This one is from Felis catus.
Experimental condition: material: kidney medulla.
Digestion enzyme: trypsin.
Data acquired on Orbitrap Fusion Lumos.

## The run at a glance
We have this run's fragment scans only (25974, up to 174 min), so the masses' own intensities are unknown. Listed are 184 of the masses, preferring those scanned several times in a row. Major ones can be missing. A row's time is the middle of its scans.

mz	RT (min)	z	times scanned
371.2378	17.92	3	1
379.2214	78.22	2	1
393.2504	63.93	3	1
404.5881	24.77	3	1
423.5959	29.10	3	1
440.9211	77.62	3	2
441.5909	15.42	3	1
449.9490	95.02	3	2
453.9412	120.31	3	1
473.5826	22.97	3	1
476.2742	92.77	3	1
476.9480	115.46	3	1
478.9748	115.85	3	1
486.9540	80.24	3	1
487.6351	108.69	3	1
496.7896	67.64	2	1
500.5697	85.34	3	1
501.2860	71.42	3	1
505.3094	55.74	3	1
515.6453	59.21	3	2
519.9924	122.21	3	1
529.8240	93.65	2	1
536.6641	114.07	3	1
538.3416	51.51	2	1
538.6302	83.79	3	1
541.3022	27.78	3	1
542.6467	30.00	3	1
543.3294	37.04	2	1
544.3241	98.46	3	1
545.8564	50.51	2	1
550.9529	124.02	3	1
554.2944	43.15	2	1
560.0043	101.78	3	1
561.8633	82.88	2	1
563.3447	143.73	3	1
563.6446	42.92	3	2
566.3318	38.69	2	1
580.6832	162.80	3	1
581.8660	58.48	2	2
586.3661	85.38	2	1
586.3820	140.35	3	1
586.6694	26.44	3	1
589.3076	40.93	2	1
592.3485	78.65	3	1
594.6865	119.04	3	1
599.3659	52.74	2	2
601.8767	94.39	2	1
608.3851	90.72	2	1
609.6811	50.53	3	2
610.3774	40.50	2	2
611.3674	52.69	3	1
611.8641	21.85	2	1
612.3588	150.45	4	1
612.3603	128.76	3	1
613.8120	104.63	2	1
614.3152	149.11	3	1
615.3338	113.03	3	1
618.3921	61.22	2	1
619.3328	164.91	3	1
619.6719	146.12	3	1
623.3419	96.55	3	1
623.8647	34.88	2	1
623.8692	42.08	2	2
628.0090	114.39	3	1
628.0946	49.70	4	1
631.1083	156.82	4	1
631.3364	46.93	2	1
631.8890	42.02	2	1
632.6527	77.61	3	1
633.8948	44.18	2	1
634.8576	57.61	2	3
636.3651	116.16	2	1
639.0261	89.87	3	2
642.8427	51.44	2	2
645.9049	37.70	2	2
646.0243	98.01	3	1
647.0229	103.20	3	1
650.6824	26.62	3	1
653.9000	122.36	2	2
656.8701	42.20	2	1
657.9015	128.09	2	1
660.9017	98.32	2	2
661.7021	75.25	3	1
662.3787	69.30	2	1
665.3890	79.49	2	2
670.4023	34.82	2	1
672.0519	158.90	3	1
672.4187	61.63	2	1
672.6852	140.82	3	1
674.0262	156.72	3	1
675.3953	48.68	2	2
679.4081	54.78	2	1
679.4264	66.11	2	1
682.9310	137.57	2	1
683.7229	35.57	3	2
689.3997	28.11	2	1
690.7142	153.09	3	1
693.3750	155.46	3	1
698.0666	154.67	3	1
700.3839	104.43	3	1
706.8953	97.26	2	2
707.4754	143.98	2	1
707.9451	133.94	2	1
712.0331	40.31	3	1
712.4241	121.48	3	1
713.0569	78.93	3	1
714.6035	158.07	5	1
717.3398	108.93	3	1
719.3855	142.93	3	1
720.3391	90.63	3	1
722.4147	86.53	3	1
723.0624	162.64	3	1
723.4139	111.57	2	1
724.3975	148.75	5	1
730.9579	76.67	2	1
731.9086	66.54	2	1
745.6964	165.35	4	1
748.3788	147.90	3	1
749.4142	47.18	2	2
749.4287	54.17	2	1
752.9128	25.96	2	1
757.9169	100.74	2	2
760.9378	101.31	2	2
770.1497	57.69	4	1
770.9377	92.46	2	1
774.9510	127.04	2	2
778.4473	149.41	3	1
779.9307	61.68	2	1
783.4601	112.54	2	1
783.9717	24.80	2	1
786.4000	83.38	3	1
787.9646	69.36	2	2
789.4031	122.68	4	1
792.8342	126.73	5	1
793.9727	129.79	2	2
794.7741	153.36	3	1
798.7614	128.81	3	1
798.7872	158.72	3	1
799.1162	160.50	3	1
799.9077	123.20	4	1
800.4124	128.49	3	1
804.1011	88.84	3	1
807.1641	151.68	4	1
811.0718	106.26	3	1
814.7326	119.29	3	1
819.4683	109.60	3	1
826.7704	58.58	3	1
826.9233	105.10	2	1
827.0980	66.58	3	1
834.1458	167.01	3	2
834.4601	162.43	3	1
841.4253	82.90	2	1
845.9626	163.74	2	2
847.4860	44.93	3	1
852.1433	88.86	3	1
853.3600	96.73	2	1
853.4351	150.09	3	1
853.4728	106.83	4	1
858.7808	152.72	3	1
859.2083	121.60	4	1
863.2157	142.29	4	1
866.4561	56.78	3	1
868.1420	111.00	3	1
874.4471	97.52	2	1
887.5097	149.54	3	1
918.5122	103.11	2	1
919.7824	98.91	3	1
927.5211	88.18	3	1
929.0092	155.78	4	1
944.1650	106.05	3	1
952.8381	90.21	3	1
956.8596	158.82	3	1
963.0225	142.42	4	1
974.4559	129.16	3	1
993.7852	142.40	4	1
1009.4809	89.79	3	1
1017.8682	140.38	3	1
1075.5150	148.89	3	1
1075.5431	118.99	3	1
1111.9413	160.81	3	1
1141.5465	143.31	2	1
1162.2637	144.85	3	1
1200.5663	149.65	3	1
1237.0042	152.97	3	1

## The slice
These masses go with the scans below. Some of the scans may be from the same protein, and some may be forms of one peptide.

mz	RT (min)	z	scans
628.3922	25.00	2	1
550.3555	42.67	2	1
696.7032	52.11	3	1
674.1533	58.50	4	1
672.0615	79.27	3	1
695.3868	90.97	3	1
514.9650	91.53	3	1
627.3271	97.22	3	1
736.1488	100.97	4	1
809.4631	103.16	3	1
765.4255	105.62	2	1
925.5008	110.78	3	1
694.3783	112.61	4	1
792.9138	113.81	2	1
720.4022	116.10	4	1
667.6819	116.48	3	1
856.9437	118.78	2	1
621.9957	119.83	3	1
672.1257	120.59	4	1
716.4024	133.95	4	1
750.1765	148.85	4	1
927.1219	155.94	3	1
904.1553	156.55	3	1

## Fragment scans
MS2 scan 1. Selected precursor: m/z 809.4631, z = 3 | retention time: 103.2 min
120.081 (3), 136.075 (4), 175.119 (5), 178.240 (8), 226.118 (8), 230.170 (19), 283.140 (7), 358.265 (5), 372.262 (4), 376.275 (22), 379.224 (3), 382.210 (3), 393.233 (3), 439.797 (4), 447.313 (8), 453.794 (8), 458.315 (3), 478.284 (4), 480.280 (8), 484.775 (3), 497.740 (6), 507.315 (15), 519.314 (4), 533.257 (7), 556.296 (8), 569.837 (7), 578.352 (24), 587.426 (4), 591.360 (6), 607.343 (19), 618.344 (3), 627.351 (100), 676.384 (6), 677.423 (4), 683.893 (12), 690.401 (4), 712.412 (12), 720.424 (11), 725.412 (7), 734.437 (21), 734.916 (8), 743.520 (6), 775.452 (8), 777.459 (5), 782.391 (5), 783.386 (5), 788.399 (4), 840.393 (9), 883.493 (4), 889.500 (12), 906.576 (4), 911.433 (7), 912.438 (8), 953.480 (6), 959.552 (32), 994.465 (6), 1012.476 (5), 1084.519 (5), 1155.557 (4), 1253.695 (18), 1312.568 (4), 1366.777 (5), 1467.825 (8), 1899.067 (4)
Interpretation: (tmt)-K(tmt)GVYMTDITPQGVAMK(tmt), 99%
From: PDZ domain-containing protein (PDZK1, A0ABI7ZKX1)
Explained peaks: 136.075 -> immonium Y, 226.118 -> internal-PQ, 230.170 -> intact tag, 283.140 -> internal-PQG, 358.265 -> y1-H2O+, 372.262 -> b3++, 376.275 -> y1+, 382.210 -> internal-PQGV, 453.794 -> b4++, 480.280 -> y7++, 507.315 -> y2+, 519.314 -> b5++, 569.837 -> b6++, 578.352 -> y3+, 587.426 -> b1+, 618.344 -> b7-H2O++, 627.351 -> b7++, 677.423 -> y4+, 683.893 -> b8++, 725.412 -> b9-H2O++, 734.437 -> y5+, 743.520 -> b3+, 906.576 -> b4+, 959.552 -> y7+, 1253.695 -> b7+, 1366.777 -> b8+, 1467.825 -> b9+
Likely interfering peptide: (tmt)-TFPTVNPTTGEVIGHVAEGDR, 3+, precursor 809.42. Ions: 175.119 -> y1+, 478.284 -> b2+, 676.384 -> b4+, 775.452 -> b5+, 840.393 -> y8+, 889.500 -> b6+, 953.480 -> y9+

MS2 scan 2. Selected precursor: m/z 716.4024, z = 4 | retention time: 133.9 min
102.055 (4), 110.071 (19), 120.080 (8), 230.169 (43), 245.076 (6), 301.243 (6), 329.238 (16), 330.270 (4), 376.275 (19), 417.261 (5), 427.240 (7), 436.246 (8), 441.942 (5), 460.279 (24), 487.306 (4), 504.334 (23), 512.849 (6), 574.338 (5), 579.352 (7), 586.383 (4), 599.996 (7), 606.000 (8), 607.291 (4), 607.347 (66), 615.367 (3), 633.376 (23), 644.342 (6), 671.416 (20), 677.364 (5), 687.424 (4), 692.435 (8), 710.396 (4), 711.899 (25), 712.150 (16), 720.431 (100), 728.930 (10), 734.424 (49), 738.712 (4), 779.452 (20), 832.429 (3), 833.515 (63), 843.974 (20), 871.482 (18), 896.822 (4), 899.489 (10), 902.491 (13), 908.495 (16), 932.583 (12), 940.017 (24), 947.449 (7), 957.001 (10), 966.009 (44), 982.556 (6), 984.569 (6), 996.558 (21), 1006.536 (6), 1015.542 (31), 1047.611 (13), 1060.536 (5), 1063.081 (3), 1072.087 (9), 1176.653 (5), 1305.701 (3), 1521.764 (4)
Interpretation: (tmt)-VMFLLVDEETDK(tmt)LHTEQK(tmt), 99%
From: PDZ domain-containing protein (PDZK1, A0ABI7ZKX1)
Explained peaks: 102.055 -> immonium E, 110.071 -> immonium H, 120.080 -> immonium F, 230.169 -> intact tag, 245.076 -> internal-DE, 301.243 -> a1+, 329.238 -> b1+, 376.275 -> y1+, 427.240 -> y5-H2O++, 436.246 -> y5++, 460.279 -> b2+, 487.306 -> y2-NH3+, 504.334 -> y2+, 574.338 -> internal-TDK(tmt), 579.352 -> a3+, 606.000 -> y11+++, 607.347 -> b3+, 615.367 -> y3-H2O+, 633.376 -> y3+, 644.342 -> y12+++, 671.416 -> y7++, 677.364 -> y13+++, 687.424 -> internal-TDK(tmt)L, 692.435 -> a4+, 710.396 -> b14+++, 711.899 -> parent-H2O++++, 712.150 -> parent-NH3++++, 720.431 -> b4+, 728.930 -> y8++, 734.424 -> y4+, 779.452 -> y9++, 833.515 -> b5+, 843.974 -> y10++, 871.482 -> y5+, 899.489 -> y11-H2O++, 908.495 -> y11++, 932.583 -> b6+, 940.017 -> b12++, 957.001 -> y12-H2O++, 966.009 -> y12++, 984.569 -> y6+, 996.558 -> b13++, 1006.536 -> y13-H2O++, 1015.542 -> y13++, 1047.611 -> b7+, 1063.081 -> y14-H2O++, 1072.087 -> y14++, 1176.653 -> b8+, 1305.701 -> b9+, 1521.764 -> b11+

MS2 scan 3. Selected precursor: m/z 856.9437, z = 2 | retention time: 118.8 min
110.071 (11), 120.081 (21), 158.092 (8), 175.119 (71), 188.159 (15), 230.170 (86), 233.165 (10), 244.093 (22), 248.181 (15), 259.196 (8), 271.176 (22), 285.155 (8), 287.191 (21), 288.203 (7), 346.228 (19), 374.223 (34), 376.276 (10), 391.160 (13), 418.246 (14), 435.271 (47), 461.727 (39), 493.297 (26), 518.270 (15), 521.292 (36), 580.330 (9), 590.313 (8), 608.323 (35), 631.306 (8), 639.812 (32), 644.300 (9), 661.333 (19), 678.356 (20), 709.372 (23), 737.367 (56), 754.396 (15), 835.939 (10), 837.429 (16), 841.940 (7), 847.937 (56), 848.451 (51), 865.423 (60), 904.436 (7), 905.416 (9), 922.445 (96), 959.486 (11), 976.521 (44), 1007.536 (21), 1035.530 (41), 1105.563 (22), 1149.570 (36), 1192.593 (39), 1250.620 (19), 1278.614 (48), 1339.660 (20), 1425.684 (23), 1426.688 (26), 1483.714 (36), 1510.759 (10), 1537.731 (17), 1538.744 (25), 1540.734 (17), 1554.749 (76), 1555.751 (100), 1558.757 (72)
Interpretation: (tmt)-GSFSEQGINEFLR, 99%
From: Protein disulfide-isomerase A6 (PDIA6, A0ABI7X3W3)
Explained peaks: 120.081 -> immonium F, 158.092 -> y1-NH3+, 175.119 -> y1+, 230.170 -> intact tag, 244.093 -> internal-NE, 259.196 -> a1+, 271.176 -> y2-NH3+, 285.155 -> internal-GIN, 287.191 -> b1+, 288.203 -> y2+, 346.228 -> a2+, 374.223 -> b2+, 391.160 -> internal-NEF, 418.246 -> y3-NH3+, 435.271 -> y3+, 493.297 -> a3+, 521.292 -> b3+, 580.330 -> a4+, 590.313 -> b4-H2O+, 608.323 -> b4+, 661.333 -> y5-NH3+, 678.356 -> y5+, 709.372 -> a5+, 737.367 -> b5+, 837.429 -> a6+, 847.937 -> parent-H2O++, 865.423 -> b6+, 904.436 -> b7-H2O+, 905.416 -> b7-NH3+, 922.445 -> b7+, 959.486 -> y8-NH3+, 976.521 -> y8+, 1007.536 -> a8+, 1035.530 -> b8+, 1105.563 -> y9+, 1149.570 -> b9+, 1192.593 -> y10+, 1250.620 -> a10+, 1278.614 -> b10+, 1339.660 -> y11+, 1425.684 -> b11+, 1426.688 -> y12+

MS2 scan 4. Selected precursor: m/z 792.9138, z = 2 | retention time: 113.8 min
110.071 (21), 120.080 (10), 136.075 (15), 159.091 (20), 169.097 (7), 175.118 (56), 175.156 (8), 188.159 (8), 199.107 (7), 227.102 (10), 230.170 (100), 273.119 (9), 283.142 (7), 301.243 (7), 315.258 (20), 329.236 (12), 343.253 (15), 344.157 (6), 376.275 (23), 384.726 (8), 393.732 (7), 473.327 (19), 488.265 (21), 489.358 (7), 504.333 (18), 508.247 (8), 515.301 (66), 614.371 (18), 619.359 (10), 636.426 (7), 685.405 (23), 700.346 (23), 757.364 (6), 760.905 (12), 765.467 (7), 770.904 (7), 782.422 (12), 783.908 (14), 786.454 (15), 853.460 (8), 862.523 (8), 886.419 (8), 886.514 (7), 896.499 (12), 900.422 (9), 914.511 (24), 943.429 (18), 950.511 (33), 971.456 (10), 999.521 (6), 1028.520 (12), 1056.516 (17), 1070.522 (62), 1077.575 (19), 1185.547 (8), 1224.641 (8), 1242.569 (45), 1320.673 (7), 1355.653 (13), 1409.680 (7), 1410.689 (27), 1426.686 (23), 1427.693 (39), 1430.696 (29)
Interpretation: (tmt)-IGDVATQYFADR, 99%
From: T-complex protein 1 subunit eta (CCT7, A0ABI7X8I1)
Explained peaks: 120.080 -> immonium F, 136.075 -> immonium Y, 175.118 -> y1+, 230.170 -> intact tag, 273.119 -> y2-NH3+, 315.258 -> a1+, 343.253 -> b1+, 344.157 -> y3-NH3+, 508.247 -> y4+, 515.301 -> b3+, 614.371 -> b4+, 685.405 -> b5+, 783.908 -> parent-H2O++, 786.454 -> b6+, 886.514 -> a7+, 896.499 -> b7-H2O+, 900.422 -> y7+, 914.511 -> b7+, 971.456 -> y8+, 1070.522 -> y9+, 1077.575 -> b8+, 1185.547 -> y10+, 1224.641 -> b9+, 1242.569 -> y11+

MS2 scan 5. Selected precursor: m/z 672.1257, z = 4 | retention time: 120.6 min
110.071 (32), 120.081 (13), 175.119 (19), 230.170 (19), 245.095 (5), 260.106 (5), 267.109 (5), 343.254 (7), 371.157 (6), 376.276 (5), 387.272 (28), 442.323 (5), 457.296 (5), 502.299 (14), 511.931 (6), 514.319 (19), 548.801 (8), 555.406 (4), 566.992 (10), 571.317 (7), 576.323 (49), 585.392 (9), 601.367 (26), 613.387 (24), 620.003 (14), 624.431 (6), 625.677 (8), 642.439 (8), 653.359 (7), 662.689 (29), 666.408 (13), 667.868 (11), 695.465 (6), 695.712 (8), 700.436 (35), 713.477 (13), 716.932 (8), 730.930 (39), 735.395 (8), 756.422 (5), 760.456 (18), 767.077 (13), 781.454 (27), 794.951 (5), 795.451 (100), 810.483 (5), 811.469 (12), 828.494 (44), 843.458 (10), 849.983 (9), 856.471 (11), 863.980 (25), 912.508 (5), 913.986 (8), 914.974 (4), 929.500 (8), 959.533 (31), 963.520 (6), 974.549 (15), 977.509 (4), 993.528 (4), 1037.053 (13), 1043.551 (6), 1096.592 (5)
Interpretation: (tmt)-INGVFVDK(tmt)EEHMQVVDLVR, 99%
From: PDZ domain-containing protein (PDZK1, A0ABI7ZKX1)
Explained peaks: 110.071 -> immonium H, 120.081 -> immonium F, 175.119 -> y1+, 230.170 -> intact tag, 260.106 -> internal-MQ, 267.109 -> internal-EH, 343.254 -> b1+, 387.272 -> y3+, 457.296 -> b2+, 502.299 -> y4+, 514.319 -> b3+, 548.801 -> y9++, 571.317 -> y12+++, 576.323 -> b11+++, 585.392 -> a4+, 601.367 -> y5+, 613.387 -> b4+, 620.003 -> b12+++, 662.689 -> b13+++, 666.408 -> b8++, 667.868 -> parent-NH3++++, 695.712 -> b14+++, 700.436 -> y6+, 730.930 -> b9++, 760.456 -> b5+, 767.077 -> b16+++, 795.451 -> b10++, 810.483 -> y7-H2O+, 811.469 -> y7-NH3+, 828.494 -> y7+, 856.471 -> y12++, 863.980 -> b11++, 913.986 -> y13++, 929.500 -> b12++, 959.533 -> y8+, 963.520 -> y14++, 974.549 -> b7+, 993.528 -> b13++, 1037.053 -> y15++, 1096.592 -> y9+

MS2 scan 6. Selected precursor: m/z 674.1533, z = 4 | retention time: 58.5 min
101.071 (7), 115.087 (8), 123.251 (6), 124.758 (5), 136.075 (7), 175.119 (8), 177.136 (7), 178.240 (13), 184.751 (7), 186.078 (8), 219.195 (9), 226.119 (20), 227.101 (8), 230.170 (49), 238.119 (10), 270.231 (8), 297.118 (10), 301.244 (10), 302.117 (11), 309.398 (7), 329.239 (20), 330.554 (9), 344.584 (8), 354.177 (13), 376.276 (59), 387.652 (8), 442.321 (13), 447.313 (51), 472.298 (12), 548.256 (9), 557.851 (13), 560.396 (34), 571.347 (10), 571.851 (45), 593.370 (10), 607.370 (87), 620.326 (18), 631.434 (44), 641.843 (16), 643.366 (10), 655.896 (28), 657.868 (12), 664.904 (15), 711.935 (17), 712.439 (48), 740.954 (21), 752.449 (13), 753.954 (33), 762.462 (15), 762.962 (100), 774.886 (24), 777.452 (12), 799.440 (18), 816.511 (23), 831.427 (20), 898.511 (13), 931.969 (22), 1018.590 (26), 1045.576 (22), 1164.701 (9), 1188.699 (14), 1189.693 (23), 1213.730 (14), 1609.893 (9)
Interpretation: (tmt)-LK(tmt)EQGQAPITPQQGQALAK(tmt), 99%
From: Ras homolog family member G (RHOG, A0ABI7ZSG2)
Explained peaks: 101.071 -> immonium Q, 226.119 -> internal-PQ, 230.170 -> intact tag, 354.177 -> internal-PQQ, 376.276 -> y1+, 447.313 -> y2+, 560.396 -> y3+, 571.851 -> b6++, 607.370 -> b7++, 631.434 -> y4+, 655.896 -> b8++, 712.439 -> b9++, 753.954 -> b10-H2O++, 762.962 -> b10++, 816.511 -> y6+, 1213.730 -> b7+

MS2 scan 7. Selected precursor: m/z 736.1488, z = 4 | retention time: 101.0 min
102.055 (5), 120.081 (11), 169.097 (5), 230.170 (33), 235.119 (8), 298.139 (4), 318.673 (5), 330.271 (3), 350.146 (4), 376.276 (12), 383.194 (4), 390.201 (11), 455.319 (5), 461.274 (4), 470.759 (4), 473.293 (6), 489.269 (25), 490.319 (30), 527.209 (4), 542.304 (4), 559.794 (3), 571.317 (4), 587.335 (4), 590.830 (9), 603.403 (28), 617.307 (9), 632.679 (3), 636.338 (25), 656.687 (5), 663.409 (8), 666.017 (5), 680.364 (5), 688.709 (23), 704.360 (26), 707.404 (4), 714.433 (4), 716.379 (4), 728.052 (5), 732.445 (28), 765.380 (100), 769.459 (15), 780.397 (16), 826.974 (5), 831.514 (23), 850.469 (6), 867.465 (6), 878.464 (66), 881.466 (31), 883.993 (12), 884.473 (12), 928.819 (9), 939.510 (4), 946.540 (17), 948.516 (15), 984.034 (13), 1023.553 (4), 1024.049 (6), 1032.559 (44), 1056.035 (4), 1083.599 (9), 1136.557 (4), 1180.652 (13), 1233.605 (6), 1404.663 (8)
Interpretation: (tmt)-C(cam)VFELPAENDK(tmt)PHDVEINK(tmt), 99%
From: MSP domain-containing protein (VAPB, A0ABI7WI99)
Explained peaks: 102.055 -> immonium E, 120.081 -> immonium F, 169.097 -> internal-PA, 230.170 -> intact tag, 235.119 -> internal-PH, 298.139 -> internal-PAE, 350.146 -> internal-PHD, 376.276 -> y1+, 390.201 -> b1+, 455.319 -> internal-K(tmt)P, 461.274 -> a2+, 473.293 -> y2-NH3+, 489.269 -> b2+, 490.319 -> y2+, 527.209 -> internal-PAEND, 542.304 -> y7++, 587.335 -> internal-NDK(tmt), 590.830 -> y8++, 603.403 -> y3+, 632.679 -> y12+++, 636.338 -> b3+, 666.017 -> b13+++, 688.709 -> y14+++, 704.360 -> b14+++, 707.404 -> internal-DK(tmt)PH, 714.433 -> y4-H2O+, 716.379 -> internal-ENDK(tmt), 732.445 -> y4+, 765.380 -> b4+, 769.459 -> y9++, 780.397 -> b16+++, 826.974 -> y10++, 831.514 -> y5+, 850.469 -> a5+, 878.464 -> b5+, 881.466 -> b11++, 883.993 -> y11++, 884.473 -> internal-PAENDK(tmt), 939.510 -> y12-H2O++, 946.540 -> y6+, 948.516 -> y12++, 984.034 -> y13++, 1023.553 -> y14-H2O++, 1024.049 -> y14-NH3++, 1032.559 -> y14++, 1056.035 -> b14++, 1083.599 -> y7+, 1180.652 -> y8+, 1404.663 -> b10+

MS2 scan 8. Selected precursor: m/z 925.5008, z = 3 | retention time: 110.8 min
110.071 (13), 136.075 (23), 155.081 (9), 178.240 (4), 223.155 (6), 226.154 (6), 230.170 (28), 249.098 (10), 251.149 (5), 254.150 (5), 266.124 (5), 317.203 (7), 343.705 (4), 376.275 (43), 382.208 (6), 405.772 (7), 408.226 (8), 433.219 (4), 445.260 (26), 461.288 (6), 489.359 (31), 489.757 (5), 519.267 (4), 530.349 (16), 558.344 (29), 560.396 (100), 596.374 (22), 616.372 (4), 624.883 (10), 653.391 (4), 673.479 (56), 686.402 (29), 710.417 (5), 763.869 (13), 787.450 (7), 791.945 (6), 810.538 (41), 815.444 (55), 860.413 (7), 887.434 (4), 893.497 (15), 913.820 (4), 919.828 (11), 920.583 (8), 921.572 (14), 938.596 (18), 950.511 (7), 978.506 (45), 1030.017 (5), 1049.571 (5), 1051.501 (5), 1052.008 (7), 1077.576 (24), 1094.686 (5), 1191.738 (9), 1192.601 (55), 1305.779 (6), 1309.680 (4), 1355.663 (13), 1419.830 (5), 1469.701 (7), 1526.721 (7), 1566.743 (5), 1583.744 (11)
Interpretation: (tmt)-SQIQEYVDYNGGPGVQHIALK(tmt), 99%
From: 4-hydroxyphenylpyruvate dioxygenase (HPD, A0ABI7Z1G3)
Explained peaks: 110.071 -> immonium H, 136.075 -> immonium Y, 155.081 -> internal-GP, 223.155 -> internal-HI-CO, 230.170 -> intact tag, 251.149 -> internal-HI, 254.150 -> internal-PGV, 266.124 -> internal-QH, 317.203 -> b1+, 376.275 -> y1+, 382.208 -> internal-PGVQ, 405.772 -> y5++, 445.260 -> b2+, 461.288 -> y6-NH3++, 489.359 -> y2+, 519.267 -> internal-PGVQH, 530.349 -> a3+, 558.344 -> b3+, 560.396 -> y3+, 596.374 -> y9++, 616.372 -> y10-NH3++, 624.883 -> y10++, 653.391 -> y11++, 673.479 -> y4+, 686.402 -> b4+, 710.417 -> y12++, 787.450 -> a5+, 791.945 -> y13++, 810.538 -> y5+, 815.444 -> b5+, 919.828 -> parent-NH3+++, 921.572 -> y6-NH3+, 938.596 -> y6+, 950.511 -> a6+, 978.506 -> b6+, 1051.501 -> b17++, 1052.008 -> b17++ M+1, 1077.576 -> b7+, 1094.686 -> y8+, 1191.738 -> y9+, 1192.601 -> b8+, 1305.779 -> y11+, 1355.663 -> b9+, 1419.830 -> y12+, 1469.701 -> b10+, 1526.721 -> b11+, 1583.744 -> b12+

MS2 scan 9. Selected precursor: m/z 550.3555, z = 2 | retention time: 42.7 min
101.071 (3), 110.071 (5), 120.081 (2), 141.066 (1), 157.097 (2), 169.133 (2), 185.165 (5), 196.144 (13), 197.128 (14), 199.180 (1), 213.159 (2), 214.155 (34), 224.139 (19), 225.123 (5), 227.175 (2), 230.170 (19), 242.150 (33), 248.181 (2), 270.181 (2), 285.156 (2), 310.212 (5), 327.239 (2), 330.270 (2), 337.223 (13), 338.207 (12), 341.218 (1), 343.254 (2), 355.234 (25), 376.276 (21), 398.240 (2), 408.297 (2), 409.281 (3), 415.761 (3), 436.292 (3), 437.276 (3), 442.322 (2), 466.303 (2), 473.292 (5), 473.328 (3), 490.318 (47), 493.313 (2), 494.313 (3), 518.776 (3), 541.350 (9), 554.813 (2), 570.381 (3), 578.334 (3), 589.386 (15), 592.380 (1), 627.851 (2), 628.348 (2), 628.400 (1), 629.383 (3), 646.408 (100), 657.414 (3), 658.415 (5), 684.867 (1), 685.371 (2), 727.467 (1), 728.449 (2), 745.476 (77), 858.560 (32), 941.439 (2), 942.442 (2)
Interpretation: QLIVGVNK(tmt), 98%
From: Elongation factor 1-alpha 1 (EEF1A1, Q66RN5) (or a close relative)
Explained peaks: 101.071 -> a1+, 157.097 -> internal-VG, 185.165 -> internal-IV-CO, 199.180 -> internal-LI-CO, 213.159 -> internal-IV, 214.155 -> a2+, 224.139 -> b2-H2O+, 225.123 -> b2-NH3+, 227.175 -> internal-LI, 230.170 -> intact tag, 242.150 -> b2+, 270.181 -> internal-IVG, 327.239 -> a3+, 337.223 -> b3-H2O+, 338.207 -> b3-NH3+, 355.234 -> b3+, 376.276 -> y1+, 436.292 -> b4-H2O+, 437.276 -> b4-NH3+, 473.292 -> y2-NH3+, 490.318 -> y2+, 493.313 -> b5-H2O+, 541.350 -> parent-H2O++, 589.386 -> y3+, 592.380 -> b6-H2O+, 628.400 -> y4-H2O+, 629.383 -> y4-NH3+, 646.408 -> y4+, 728.449 -> y5-NH3+, 745.476 -> y5+, 858.560 -> y6+

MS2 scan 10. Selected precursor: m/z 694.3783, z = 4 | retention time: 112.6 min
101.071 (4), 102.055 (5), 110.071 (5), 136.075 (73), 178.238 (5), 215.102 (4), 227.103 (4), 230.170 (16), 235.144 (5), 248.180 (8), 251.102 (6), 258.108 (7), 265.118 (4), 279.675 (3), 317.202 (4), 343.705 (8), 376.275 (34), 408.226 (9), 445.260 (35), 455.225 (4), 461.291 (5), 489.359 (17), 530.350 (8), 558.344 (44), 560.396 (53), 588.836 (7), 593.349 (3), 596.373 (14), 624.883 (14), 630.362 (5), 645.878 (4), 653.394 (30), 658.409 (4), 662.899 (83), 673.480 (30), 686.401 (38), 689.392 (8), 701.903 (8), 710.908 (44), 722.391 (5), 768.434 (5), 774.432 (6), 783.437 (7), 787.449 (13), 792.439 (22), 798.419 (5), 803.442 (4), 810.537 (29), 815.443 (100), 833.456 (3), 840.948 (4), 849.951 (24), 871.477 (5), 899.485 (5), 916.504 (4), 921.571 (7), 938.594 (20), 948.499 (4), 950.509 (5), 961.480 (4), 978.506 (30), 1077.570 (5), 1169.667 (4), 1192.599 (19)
The same neutral mass as scan 8, in a different charge state, but 2 min later. Shared peaks include that scan's y2+, y3+, y4+, y5+, y6+, y9++, y10++ and y11++.
Interpretation: (tmt)-SQIQEYVDYNGGPGVQHIALK(tmt), 99%
From: 4-hydroxyphenylpyruvate dioxygenase (HPD, A0ABI7Z1G3)
Explained peaks: 101.071 -> immonium Q, 102.055 -> immonium E, 110.071 -> immonium H, 136.075 -> immonium Y, 215.102 -> internal-VD, 230.170 -> intact tag, 258.108 -> internal-QE, 317.202 -> b1+, 376.275 -> y1+, 445.260 -> b2+, 461.291 -> y6-NH3++, 489.359 -> y2+, 530.350 -> a3+, 558.344 -> b3+, 560.396 -> y3+, 596.373 -> y9++, 624.883 -> y10++, 653.394 -> y11++, 658.409 -> a4+, 673.480 -> y4+, 686.401 -> b4+, 701.903 -> y12-NH3++, 783.437 -> y13-NH3++, 787.449 -> a5+, 798.419 -> b5-NH3+, 810.537 -> y5+, 815.443 -> b5+, 840.948 -> y14-NH3++, 921.571 -> y6-NH3+, 938.594 -> y6+, 950.509 -> a6+, 961.480 -> b6-NH3+, 978.506 -> b6+, 1077.570 -> b7+, 1192.599 -> b8+

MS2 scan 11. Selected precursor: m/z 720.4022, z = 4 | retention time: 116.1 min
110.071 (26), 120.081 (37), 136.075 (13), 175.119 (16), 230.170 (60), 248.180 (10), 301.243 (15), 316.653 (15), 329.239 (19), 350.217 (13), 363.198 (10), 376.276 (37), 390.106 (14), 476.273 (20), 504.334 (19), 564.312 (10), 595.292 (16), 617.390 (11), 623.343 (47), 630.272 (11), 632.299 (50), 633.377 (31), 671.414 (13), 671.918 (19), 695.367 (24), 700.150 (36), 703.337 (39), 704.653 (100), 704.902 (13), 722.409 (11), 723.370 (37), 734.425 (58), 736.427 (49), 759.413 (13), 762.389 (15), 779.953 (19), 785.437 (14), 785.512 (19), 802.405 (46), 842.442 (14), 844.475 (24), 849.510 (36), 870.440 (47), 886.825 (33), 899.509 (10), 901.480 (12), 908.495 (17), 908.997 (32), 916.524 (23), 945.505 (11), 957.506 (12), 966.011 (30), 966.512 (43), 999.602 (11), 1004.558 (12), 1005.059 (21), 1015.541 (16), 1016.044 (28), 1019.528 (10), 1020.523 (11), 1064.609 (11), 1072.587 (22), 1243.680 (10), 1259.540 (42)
Against scan 2, this peptide measures about 16.00 Da heavier. Recurring here: scan 2's y1+, y2+, y3+, y4+, y7++, y11++, y12++ and y13++. Shifted by that mass, divided by the ion's charge: scan 2's b2+ to 476.273, b3+ to 623.343, b4+ to 736.427, b5+ to 849.510, b13++ to 1004.558.
Interpretation: (tmt)-VM(ox)FLLVDEETDK(tmt)LHTEQK(tmt), 99%
From: PDZ domain-containing protein (PDZK1, A0ABI7ZKX1)
Explained peaks: 110.071 -> immonium H, 120.081 -> immonium F, 230.170 -> intact tag, 301.243 -> a1+, 329.239 -> b1+, 376.276 -> y1+, 476.273 -> b2+, 504.334 -> y2+, 623.343 -> b3+, 633.377 -> y3+, 671.414 -> y7++, 671.918 -> y7++ M+1, 734.425 -> y4+, 736.427 -> b4+, 785.512 -> b5-CH4SO+, 849.510 -> b5+, 908.495 -> y11++, 908.997 -> y11++ M+1, 957.506 -> y12-NH3++, 966.011 -> y12++, 966.512 -> y12++ M+1, 999.602 -> b7-CH4SO+, 1004.558 -> b13++, 1005.059 -> b13++ M+1, 1015.541 -> y13++, 1016.044 -> y13++ M+1

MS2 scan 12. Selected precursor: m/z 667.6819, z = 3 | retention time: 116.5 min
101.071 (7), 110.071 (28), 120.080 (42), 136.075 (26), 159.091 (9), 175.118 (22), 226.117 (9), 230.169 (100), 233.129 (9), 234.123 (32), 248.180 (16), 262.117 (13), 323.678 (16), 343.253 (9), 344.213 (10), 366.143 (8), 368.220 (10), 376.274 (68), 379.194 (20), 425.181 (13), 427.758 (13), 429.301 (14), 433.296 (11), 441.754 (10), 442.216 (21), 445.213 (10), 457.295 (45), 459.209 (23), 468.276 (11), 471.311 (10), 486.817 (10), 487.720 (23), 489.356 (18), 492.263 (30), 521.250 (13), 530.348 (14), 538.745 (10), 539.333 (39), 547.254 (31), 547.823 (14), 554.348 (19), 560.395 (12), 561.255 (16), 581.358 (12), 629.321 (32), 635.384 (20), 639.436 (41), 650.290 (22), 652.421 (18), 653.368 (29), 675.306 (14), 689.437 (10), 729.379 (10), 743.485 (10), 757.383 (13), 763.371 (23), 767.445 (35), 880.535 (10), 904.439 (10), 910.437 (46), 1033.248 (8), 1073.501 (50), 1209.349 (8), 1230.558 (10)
Interpretation: (tmt)-FDHQC(cam)GFLDIYK(tmt), 99%
From: guanylate cyclase (GUCY1A2, A0ABI7XTN8)
Explained peaks: 101.071 -> immonium Q, 110.071 -> immonium H, 120.080 -> immonium F, 136.075 -> immonium Y, 230.169 -> intact tag, 376.274 -> y1+, 379.194 -> b4++, 459.209 -> b5++, 487.720 -> b6++, 492.263 -> b2+, 539.333 -> y2+, 561.255 -> b7++, 629.321 -> b3+, 652.421 -> y3+, 675.306 -> b9++, 757.383 -> b4+, 767.445 -> y4+, 880.535 -> y5+

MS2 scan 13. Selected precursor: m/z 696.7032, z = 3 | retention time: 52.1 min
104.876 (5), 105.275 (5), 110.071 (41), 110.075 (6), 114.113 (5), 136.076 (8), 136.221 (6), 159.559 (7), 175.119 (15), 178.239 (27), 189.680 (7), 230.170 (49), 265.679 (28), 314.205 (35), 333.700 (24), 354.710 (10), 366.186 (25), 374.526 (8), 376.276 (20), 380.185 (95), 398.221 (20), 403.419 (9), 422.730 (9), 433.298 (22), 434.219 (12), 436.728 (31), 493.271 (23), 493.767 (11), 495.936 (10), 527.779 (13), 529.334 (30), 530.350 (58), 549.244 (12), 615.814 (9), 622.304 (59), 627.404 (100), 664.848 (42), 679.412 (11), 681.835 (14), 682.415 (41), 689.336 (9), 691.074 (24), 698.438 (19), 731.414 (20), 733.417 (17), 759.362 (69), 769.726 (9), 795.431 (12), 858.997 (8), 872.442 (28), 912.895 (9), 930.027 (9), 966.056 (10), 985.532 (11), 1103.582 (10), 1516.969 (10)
Interpretation: (tmt)-NYDHILSTGC(cam)APPGK(tmt), 99%
From: Glycine N-methyltransferase (GNMT, A0ABI8AG15)
Explained peaks: 110.071 -> immonium H, 136.076 -> immonium Y, 230.170 -> intact tag, 265.679 -> y3++, 314.205 -> y4++, 376.276 -> y1+, 380.185 -> b4++, 433.298 -> y2+, 436.728 -> b5++, 493.271 -> b6++, 527.779 -> b7-H2O++, 530.350 -> y3+, 615.814 -> b9++, 622.304 -> b3+, 627.404 -> y4+, 698.438 -> y5+, 759.362 -> b4+, 872.442 -> b5+, 985.532 -> b6+, 1103.582 -> y9+

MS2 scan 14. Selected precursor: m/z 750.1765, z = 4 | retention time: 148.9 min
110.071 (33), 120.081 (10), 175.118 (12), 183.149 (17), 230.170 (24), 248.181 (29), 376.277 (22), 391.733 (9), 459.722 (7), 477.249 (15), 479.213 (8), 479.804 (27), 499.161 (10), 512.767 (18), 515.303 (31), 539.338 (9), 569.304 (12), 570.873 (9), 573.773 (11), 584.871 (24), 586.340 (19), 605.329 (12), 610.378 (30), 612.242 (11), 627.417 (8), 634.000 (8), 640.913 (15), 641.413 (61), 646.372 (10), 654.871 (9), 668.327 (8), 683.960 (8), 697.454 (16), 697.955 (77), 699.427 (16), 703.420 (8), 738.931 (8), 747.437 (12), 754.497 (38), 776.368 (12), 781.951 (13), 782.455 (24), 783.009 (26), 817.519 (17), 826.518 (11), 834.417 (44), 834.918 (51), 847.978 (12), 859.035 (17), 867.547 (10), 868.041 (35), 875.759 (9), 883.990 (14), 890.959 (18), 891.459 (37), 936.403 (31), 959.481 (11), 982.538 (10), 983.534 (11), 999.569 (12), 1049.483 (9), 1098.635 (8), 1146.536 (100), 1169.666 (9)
Interpretation: (tmt)-EEIK(tmt)PILLLGSTVPLC(cam)SAQWER, 99%
From: Carnitine palmitoyltransferase 1A (A0ABI8ASE5)
Explained peaks: 175.118 -> y1+, 230.170 -> intact tag, 479.804 -> b4++, 573.773 -> y9++, 584.871 -> b6++, 641.413 -> b7++, 697.955 -> b8++, 754.497 -> b9++, 776.368 -> y6+, 783.009 -> b10++, 817.519 -> b11-H2O++, 826.518 -> b11++, 868.041 -> b12-H2O++, 936.403 -> y7+, 1049.483 -> y8+, 1146.536 -> y9+

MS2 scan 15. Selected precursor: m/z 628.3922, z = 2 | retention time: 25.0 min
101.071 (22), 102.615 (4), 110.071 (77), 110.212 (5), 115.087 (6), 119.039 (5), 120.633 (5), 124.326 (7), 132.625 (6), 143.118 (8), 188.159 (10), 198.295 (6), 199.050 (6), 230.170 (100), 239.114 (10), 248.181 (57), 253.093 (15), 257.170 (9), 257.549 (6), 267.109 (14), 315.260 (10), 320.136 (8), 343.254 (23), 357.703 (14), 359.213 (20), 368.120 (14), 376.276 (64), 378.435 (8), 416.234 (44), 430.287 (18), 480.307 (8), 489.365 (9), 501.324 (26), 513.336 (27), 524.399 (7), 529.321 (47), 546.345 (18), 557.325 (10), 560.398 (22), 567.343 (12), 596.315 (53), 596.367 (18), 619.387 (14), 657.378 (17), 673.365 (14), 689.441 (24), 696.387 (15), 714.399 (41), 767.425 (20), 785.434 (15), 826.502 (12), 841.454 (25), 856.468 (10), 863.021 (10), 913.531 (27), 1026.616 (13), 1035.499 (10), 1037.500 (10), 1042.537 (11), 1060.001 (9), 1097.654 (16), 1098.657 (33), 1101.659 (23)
Interpretation: (tmt)-LSHEALK(tmt), 99%
From: Carnitine palmitoyltransferase 1A (A0ABI8ASE5)
Explained peaks: 110.071 -> immonium H, 230.170 -> intact tag, 315.260 -> a1+, 343.254 -> b1+, 376.276 -> y1+, 430.287 -> b2+, 489.365 -> y2+, 560.398 -> y3+, 567.343 -> b3+, 619.387 -> parent-H2O++, 689.441 -> y4+, 696.387 -> b4+, 767.425 -> b5+, 826.502 -> y5+, 913.531 -> y6+

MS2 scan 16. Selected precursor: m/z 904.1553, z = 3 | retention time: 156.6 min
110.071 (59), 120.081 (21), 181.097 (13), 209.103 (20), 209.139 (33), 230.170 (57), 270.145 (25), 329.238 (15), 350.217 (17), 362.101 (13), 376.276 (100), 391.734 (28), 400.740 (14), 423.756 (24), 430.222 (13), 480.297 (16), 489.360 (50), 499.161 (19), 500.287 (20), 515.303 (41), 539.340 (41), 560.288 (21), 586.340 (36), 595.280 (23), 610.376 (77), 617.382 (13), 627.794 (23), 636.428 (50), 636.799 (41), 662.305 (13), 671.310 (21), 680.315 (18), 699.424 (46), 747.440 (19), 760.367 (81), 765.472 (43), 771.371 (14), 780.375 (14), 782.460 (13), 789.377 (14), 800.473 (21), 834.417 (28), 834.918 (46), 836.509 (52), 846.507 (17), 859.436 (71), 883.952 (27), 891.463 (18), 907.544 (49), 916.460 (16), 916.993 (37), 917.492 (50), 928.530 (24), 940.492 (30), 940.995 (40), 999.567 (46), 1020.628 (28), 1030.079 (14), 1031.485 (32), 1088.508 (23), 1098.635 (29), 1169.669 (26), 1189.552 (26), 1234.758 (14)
Interpretation: (tmt)-SQDAEVGDGTTSVTLLAAEFLK(tmt), 99%
From: T-complex protein 1 subunit eta (CCT7, A0ABI7X8I1)
Explained peaks: 120.081 -> immonium F, 230.170 -> intact tag, 376.276 -> y1+, 489.360 -> y2+, 560.288 -> b3+, 636.428 -> y3+, 760.367 -> b5+, 765.472 -> y4+, 836.509 -> y5+, 859.436 -> b6+, 907.544 -> y6+, 916.460 -> b7+, 1020.628 -> y7+, 1031.485 -> b8+, 1088.508 -> b9+, 1189.552 -> b10+, 1234.758 -> y9+

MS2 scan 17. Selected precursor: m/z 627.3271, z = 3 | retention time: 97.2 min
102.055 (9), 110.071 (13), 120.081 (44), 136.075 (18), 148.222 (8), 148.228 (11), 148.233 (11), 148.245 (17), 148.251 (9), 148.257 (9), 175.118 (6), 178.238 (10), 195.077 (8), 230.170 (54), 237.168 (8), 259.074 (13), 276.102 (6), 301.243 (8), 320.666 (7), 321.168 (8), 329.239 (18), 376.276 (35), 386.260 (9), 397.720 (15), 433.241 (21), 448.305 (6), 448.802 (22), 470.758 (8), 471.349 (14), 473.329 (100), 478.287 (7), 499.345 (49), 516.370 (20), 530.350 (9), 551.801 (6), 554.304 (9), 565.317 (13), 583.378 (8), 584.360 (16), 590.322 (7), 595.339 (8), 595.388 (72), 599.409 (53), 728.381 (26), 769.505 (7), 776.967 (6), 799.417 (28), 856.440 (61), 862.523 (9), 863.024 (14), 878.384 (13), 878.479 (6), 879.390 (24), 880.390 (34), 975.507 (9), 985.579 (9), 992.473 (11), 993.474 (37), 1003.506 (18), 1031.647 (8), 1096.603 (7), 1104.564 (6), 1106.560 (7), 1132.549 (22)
Interpretation: (tmt)-TFSYAGFEM(ox)QPK(tmt), 99%
From: T-complex protein 1 subunit eta (CCT7, A0ABI7X8I1)
Explained peaks: 102.055 -> immonium E, 120.081 -> immonium F, 136.075 -> immonium Y, 230.170 -> intact tag, 237.168 -> y2++, 376.276 -> y1+, 473.329 -> y2+, 478.287 -> b2+, 565.317 -> b3+, 583.378 -> y3-H2O+, 584.360 -> y3-NH3+, 728.381 -> b4+, 799.417 -> b5+, 856.440 -> b6+, 975.507 -> a7+, 1003.506 -> b7+, 1132.549 -> b8+

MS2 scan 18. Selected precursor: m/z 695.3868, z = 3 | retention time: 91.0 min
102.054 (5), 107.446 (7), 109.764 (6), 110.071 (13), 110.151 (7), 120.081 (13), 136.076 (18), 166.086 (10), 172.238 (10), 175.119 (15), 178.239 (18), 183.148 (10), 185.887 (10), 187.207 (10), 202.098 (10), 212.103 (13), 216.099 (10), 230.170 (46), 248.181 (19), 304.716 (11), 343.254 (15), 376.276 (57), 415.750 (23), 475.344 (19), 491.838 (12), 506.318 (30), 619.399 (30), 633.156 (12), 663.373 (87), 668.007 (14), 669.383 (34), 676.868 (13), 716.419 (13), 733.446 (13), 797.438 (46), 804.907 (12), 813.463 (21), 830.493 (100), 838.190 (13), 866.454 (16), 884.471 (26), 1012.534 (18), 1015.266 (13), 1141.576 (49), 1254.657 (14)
Interpretation: (tmt)-LYYQSQELPNGSVK(tmt), 99%
From: PDZ domain-containing protein (PDZK1, A0ABI7ZKX1)
Explained peaks: 102.054 -> immonium E, 136.076 -> immonium Y, 212.103 -> internal-PN, 216.099 -> internal-QS, 230.170 -> intact tag, 343.254 -> b1+, 376.276 -> y1+, 415.750 -> y6++, 475.344 -> y2+, 506.318 -> b2+, 619.399 -> y4+, 669.383 -> b3+, 716.419 -> y5-NH3+, 733.446 -> y5+, 797.438 -> b4+, 813.463 -> y6-NH3+, 830.493 -> y6+, 866.454 -> b5-H2O+, 884.471 -> b5+, 1012.534 -> b6+, 1141.576 -> b7+, 1254.657 -> b8+

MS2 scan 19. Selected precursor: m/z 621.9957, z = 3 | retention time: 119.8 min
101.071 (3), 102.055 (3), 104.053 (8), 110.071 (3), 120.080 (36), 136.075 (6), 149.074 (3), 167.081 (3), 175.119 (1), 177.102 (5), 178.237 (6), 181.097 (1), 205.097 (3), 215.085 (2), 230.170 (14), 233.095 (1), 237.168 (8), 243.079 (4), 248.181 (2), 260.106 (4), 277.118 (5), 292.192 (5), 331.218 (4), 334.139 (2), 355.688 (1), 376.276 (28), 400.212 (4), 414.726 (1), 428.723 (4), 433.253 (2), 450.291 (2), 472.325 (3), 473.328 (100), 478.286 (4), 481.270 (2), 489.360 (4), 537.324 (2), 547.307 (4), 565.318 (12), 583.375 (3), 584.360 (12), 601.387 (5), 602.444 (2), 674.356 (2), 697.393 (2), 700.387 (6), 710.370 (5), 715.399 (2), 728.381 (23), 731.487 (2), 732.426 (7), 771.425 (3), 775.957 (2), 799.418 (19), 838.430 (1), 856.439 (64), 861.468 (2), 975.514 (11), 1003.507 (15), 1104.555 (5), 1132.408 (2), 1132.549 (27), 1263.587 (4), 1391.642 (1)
Compared with scan 17, the neutral mass is about 15.99 Da lighter. The peaks in common include scan 17's b4+, b5+, b6+, b7+, b8+, y1+, y2+ and y2++.
Interpretation: (tmt)-TFSYAGFEMQPK(tmt), 99%
From: T-complex protein 1 subunit eta (CCT7, A0ABI7X8I1)
Explained peaks: 101.071 -> immonium Q, 102.055 -> immonium E, 104.053 -> immonium M, 120.080 -> immonium F, 136.075 -> immonium Y, 177.102 -> internal-GF-CO, 205.097 -> internal-GF, 230.170 -> intact tag, 237.168 -> y2++, 260.106 -> internal-MQ, 277.118 -> internal-FE, 331.218 -> b1+, 334.139 -> internal-GFE, 376.276 -> y1+, 450.291 -> a2+, 473.328 -> y2+, 478.286 -> b2+, 537.324 -> a3+, 547.307 -> b3-H2O+, 565.318 -> b3+, 583.375 -> y3-H2O+, 584.360 -> y3-NH3+, 601.387 -> y3+, 700.387 -> a4+, 710.370 -> b4-H2O+, 715.399 -> y4-NH3+, 728.381 -> b4+, 732.426 -> y4+, 771.425 -> a5+, 799.418 -> b5+, 838.430 -> b6-H2O+, 856.439 -> b6+, 861.468 -> y5+, 975.514 -> a7+, 1003.507 -> b7+, 1104.555 -> a8+, 1132.549 -> b8+, 1263.587 -> b9+, 1391.642 -> b10+

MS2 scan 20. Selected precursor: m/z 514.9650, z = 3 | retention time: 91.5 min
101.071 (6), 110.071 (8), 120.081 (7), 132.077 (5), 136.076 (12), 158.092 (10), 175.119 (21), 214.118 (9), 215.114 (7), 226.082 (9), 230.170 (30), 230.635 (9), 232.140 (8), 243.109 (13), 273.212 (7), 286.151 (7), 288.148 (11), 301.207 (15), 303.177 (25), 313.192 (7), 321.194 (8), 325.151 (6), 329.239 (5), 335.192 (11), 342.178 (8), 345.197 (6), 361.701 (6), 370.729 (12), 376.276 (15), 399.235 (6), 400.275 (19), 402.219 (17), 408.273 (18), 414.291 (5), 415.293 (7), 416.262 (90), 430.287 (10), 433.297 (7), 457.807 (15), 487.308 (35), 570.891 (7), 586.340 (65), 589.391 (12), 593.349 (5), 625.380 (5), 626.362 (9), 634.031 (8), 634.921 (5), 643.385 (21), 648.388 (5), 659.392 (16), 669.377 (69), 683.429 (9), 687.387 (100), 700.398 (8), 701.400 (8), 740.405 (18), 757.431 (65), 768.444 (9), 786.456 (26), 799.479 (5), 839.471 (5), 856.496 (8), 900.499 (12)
Interpretation: (tmt)-AVDATVNQVLAGR, 99%
From: Protein disulfide-isomerase A6 (PDIA6, A0ABI7X3W3)
Explained peaks: 101.071 -> immonium Q, 158.092 -> y1-NH3+, 175.119 -> y1+, 214.118 -> internal-VN, 215.114 -> y2-NH3+, 230.170 -> intact tag, 232.140 -> y2+, 243.109 -> internal-NQ, 273.212 -> a1+, 286.151 -> y3-NH3+, 301.207 -> b1+, 303.177 -> y3+, 342.178 -> internal-VNQ, 399.235 -> y4-NH3+, 400.275 -> b2+, 416.262 -> y4+, 487.308 -> a3+, 586.340 -> b4+, 626.362 -> y6-NH3+, 643.385 -> y6+, 659.392 -> a5+, 669.377 -> b5-H2O+, 687.387 -> b5+, 740.405 -> y7-NH3+, 757.431 -> y7+, 768.444 -> b6-H2O+, 786.456 -> b6+, 839.471 -> y8-NH3+, 856.496 -> y8+, 900.499 -> b7+

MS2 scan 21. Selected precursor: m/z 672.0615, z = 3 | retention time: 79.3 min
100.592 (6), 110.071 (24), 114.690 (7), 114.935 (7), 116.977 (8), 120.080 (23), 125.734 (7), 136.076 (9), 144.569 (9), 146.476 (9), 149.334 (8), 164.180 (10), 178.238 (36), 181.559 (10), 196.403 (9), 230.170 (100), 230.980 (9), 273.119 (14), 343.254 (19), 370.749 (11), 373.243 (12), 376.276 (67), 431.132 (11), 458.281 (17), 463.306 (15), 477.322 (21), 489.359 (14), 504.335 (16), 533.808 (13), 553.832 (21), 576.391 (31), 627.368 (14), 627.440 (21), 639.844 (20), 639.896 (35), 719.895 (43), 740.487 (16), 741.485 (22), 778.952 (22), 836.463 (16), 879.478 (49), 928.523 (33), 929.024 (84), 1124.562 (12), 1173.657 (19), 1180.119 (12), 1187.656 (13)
Interpretation: (tmt)-LDNIRPATVGGDLSK(tmt), 90%
From: Nidogen 2 (NID2, A0ABI7WFQ2)
Explained peaks: 230.170 -> intact tag, 343.254 -> b1+, 376.276 -> y1+, 458.281 -> b2+, 463.306 -> y2+, 576.391 -> y3+, 719.895 -> b12++, 778.952 -> y13++, 836.463 -> y14++, 1173.657 -> y10+

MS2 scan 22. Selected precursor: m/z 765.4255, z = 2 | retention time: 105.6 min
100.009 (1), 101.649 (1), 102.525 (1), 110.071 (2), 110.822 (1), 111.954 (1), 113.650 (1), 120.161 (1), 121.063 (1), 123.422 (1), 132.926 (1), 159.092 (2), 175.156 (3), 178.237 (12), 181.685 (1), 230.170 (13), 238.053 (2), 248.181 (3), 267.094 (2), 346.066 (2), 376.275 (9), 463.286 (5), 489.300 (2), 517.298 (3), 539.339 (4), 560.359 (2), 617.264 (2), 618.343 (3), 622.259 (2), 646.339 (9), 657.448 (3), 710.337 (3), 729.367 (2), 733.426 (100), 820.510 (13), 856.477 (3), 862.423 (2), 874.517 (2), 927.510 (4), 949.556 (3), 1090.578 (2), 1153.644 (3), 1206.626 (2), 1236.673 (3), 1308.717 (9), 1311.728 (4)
Interpretation: (tmt)-M(ox)GFEPLAYK(tmt), 90%
From: 4-hydroxyphenylpyruvate dioxygenase (HPD, A0ABI7Z1G3)
Explained peaks: 230.170 -> intact tag, 376.275 -> y1+, 517.298 -> b3-CH4SO+, 539.339 -> y2+, 646.339 -> b4-CH4SO+, 710.337 -> b4+, 733.426 -> parent-CH4SO++, 820.510 -> y5+, 856.477 -> b6-CH4SO+, 927.510 -> b7-CH4SO+, 949.556 -> y6+, 1090.578 -> b8-CH4SO+, 1153.644 -> y8+

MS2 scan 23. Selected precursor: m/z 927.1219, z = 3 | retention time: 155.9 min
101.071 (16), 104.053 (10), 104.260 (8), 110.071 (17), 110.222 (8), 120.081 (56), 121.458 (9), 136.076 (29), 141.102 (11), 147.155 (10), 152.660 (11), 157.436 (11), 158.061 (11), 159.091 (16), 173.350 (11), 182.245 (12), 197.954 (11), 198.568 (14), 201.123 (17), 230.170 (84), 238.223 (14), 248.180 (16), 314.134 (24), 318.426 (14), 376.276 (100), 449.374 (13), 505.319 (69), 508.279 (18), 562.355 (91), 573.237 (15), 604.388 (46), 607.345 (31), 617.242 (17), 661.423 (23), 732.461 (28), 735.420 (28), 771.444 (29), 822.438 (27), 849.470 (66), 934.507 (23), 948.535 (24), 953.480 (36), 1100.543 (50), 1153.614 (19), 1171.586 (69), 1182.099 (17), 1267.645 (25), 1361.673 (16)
Interpretation: (tmt)-FMVQSMFAPTDTSDMEAVWK(tmt), 99%
From: MSP domain-containing protein (VAPB, A0ABI7WI99)
Explained peaks: 101.071 -> immonium Q, 104.053 -> immonium M, 120.081 -> immonium F, 159.091 -> immonium W, 230.170 -> intact tag, 314.134 -> internal-PTD, 376.276 -> y1+, 508.279 -> b2+, 562.355 -> y2+, 607.345 -> b3+, 617.242 -> internal-PTDTSD, 661.423 -> y3+, 732.461 -> y4+, 822.438 -> b5+, 953.480 -> b6+, 1100.543 -> b7+, 1171.586 -> b8+

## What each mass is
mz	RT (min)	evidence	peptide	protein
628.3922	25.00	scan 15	(tmt)-LSHEALK(tmt)	Carnitine palmitoyltransferase 1A (A0ABI8ASE5)
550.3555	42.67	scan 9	QLIVGVNK(tmt)	EEF1A1 (or a close relative)
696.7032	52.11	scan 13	(tmt)-NYDHILSTGC(cam)APPGK(tmt)	GNMT
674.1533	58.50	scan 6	(tmt)-LK(tmt)EQGQAPITPQQGQALAK(tmt)	RHOG
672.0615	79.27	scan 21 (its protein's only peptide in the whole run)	(tmt)-LDNIRPATVGGDLSK(tmt)	NID2 (rests on one peptide)
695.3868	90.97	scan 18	(tmt)-LYYQSQELPNGSVK(tmt)	PDZK1
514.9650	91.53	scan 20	(tmt)-AVDATVNQVLAGR	PDIA6
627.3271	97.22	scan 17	(tmt)-TFSYAGFEM(ox)QPK(tmt)	CCT7
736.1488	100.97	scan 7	(tmt)-C(cam)VFELPAENDK(tmt)PHDVEINK(tmt)	VAPB
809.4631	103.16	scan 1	(tmt)-K(tmt)GVYMTDITPQGVAMK(tmt)	PDZK1
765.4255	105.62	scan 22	(tmt)-M(ox)GFEPLAYK(tmt)	HPD
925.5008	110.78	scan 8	(tmt)-SQIQEYVDYNGGPGVQHIALK(tmt)	HPD
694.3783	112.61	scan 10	(tmt)-SQIQEYVDYNGGPGVQHIALK(tmt)	HPD
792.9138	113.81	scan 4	(tmt)-IGDVATQYFADR	CCT7
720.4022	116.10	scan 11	(tmt)-VM(ox)FLLVDEETDK(tmt)LHTEQK(tmt)	PDZK1
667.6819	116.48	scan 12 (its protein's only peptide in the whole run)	(tmt)-FDHQC(cam)GFLDIYK(tmt)	GUCY1A2 (rests on one peptide)
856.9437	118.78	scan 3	(tmt)-GSFSEQGINEFLR	PDIA6
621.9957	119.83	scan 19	(tmt)-TFSYAGFEMQPK(tmt)	CCT7
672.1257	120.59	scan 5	(tmt)-INGVFVDK(tmt)EEHMQVVDLVR	PDZK1
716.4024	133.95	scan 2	(tmt)-VMFLLVDEETDK(tmt)LHTEQK(tmt)	PDZK1
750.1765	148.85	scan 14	(tmt)-EEIK(tmt)PILLLGSTVPLC(cam)SAQWER	Carnitine palmitoyltransferase 1A (A0ABI8ASE5)
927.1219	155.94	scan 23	(tmt)-FMVQSMFAPTDTSDMEAVWK(tmt)	VAPB
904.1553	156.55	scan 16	(tmt)-SQDAEVGDGTTSVTLLAAEFLK(tmt)	CCT7

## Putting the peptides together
- Scans 1, 2, 5, 11 and 18: 4 peptides of PDZ domain-containing protein (PDZK1, A0ABI7ZKX1). These scans cover residues 133-151, 231-246, 282-299 and 412-425 of its 592 residues.
- Scans 3 and 20: 2 peptides of Protein disulfide-isomerase A6 (PDIA6, A0ABI7X3W3). These scans cover residues 219-231 and 374-386 of its 440 residues.
- Scans 4, 16, 17 and 19: 3 peptides of T-complex protein 1 subunit eta (CCT7, A0ABI7X8I1). These scans cover residues 85-106, 219-230 and 295-306 of its 543 residues.
- Scans 7 and 23: 2 peptides of MSP domain-containing protein (VAPB, A0ABI7WI99). These scans cover residues 88-107 and 121-139 of its 243 residues.
- Scans 8, 10 and 22: 2 peptides of 4-hydroxyphenylpyruvate dioxygenase (HPD, A0ABI7Z1G3). These scans cover residues 40-48 and 250-270 of its 393 residues.
- Scans 14 and 15: 2 peptides of Carnitine palmitoyltransferase 1A (A0ABI8ASE5). These scans cover residues 105-111 and 371-392 of its 855 residues.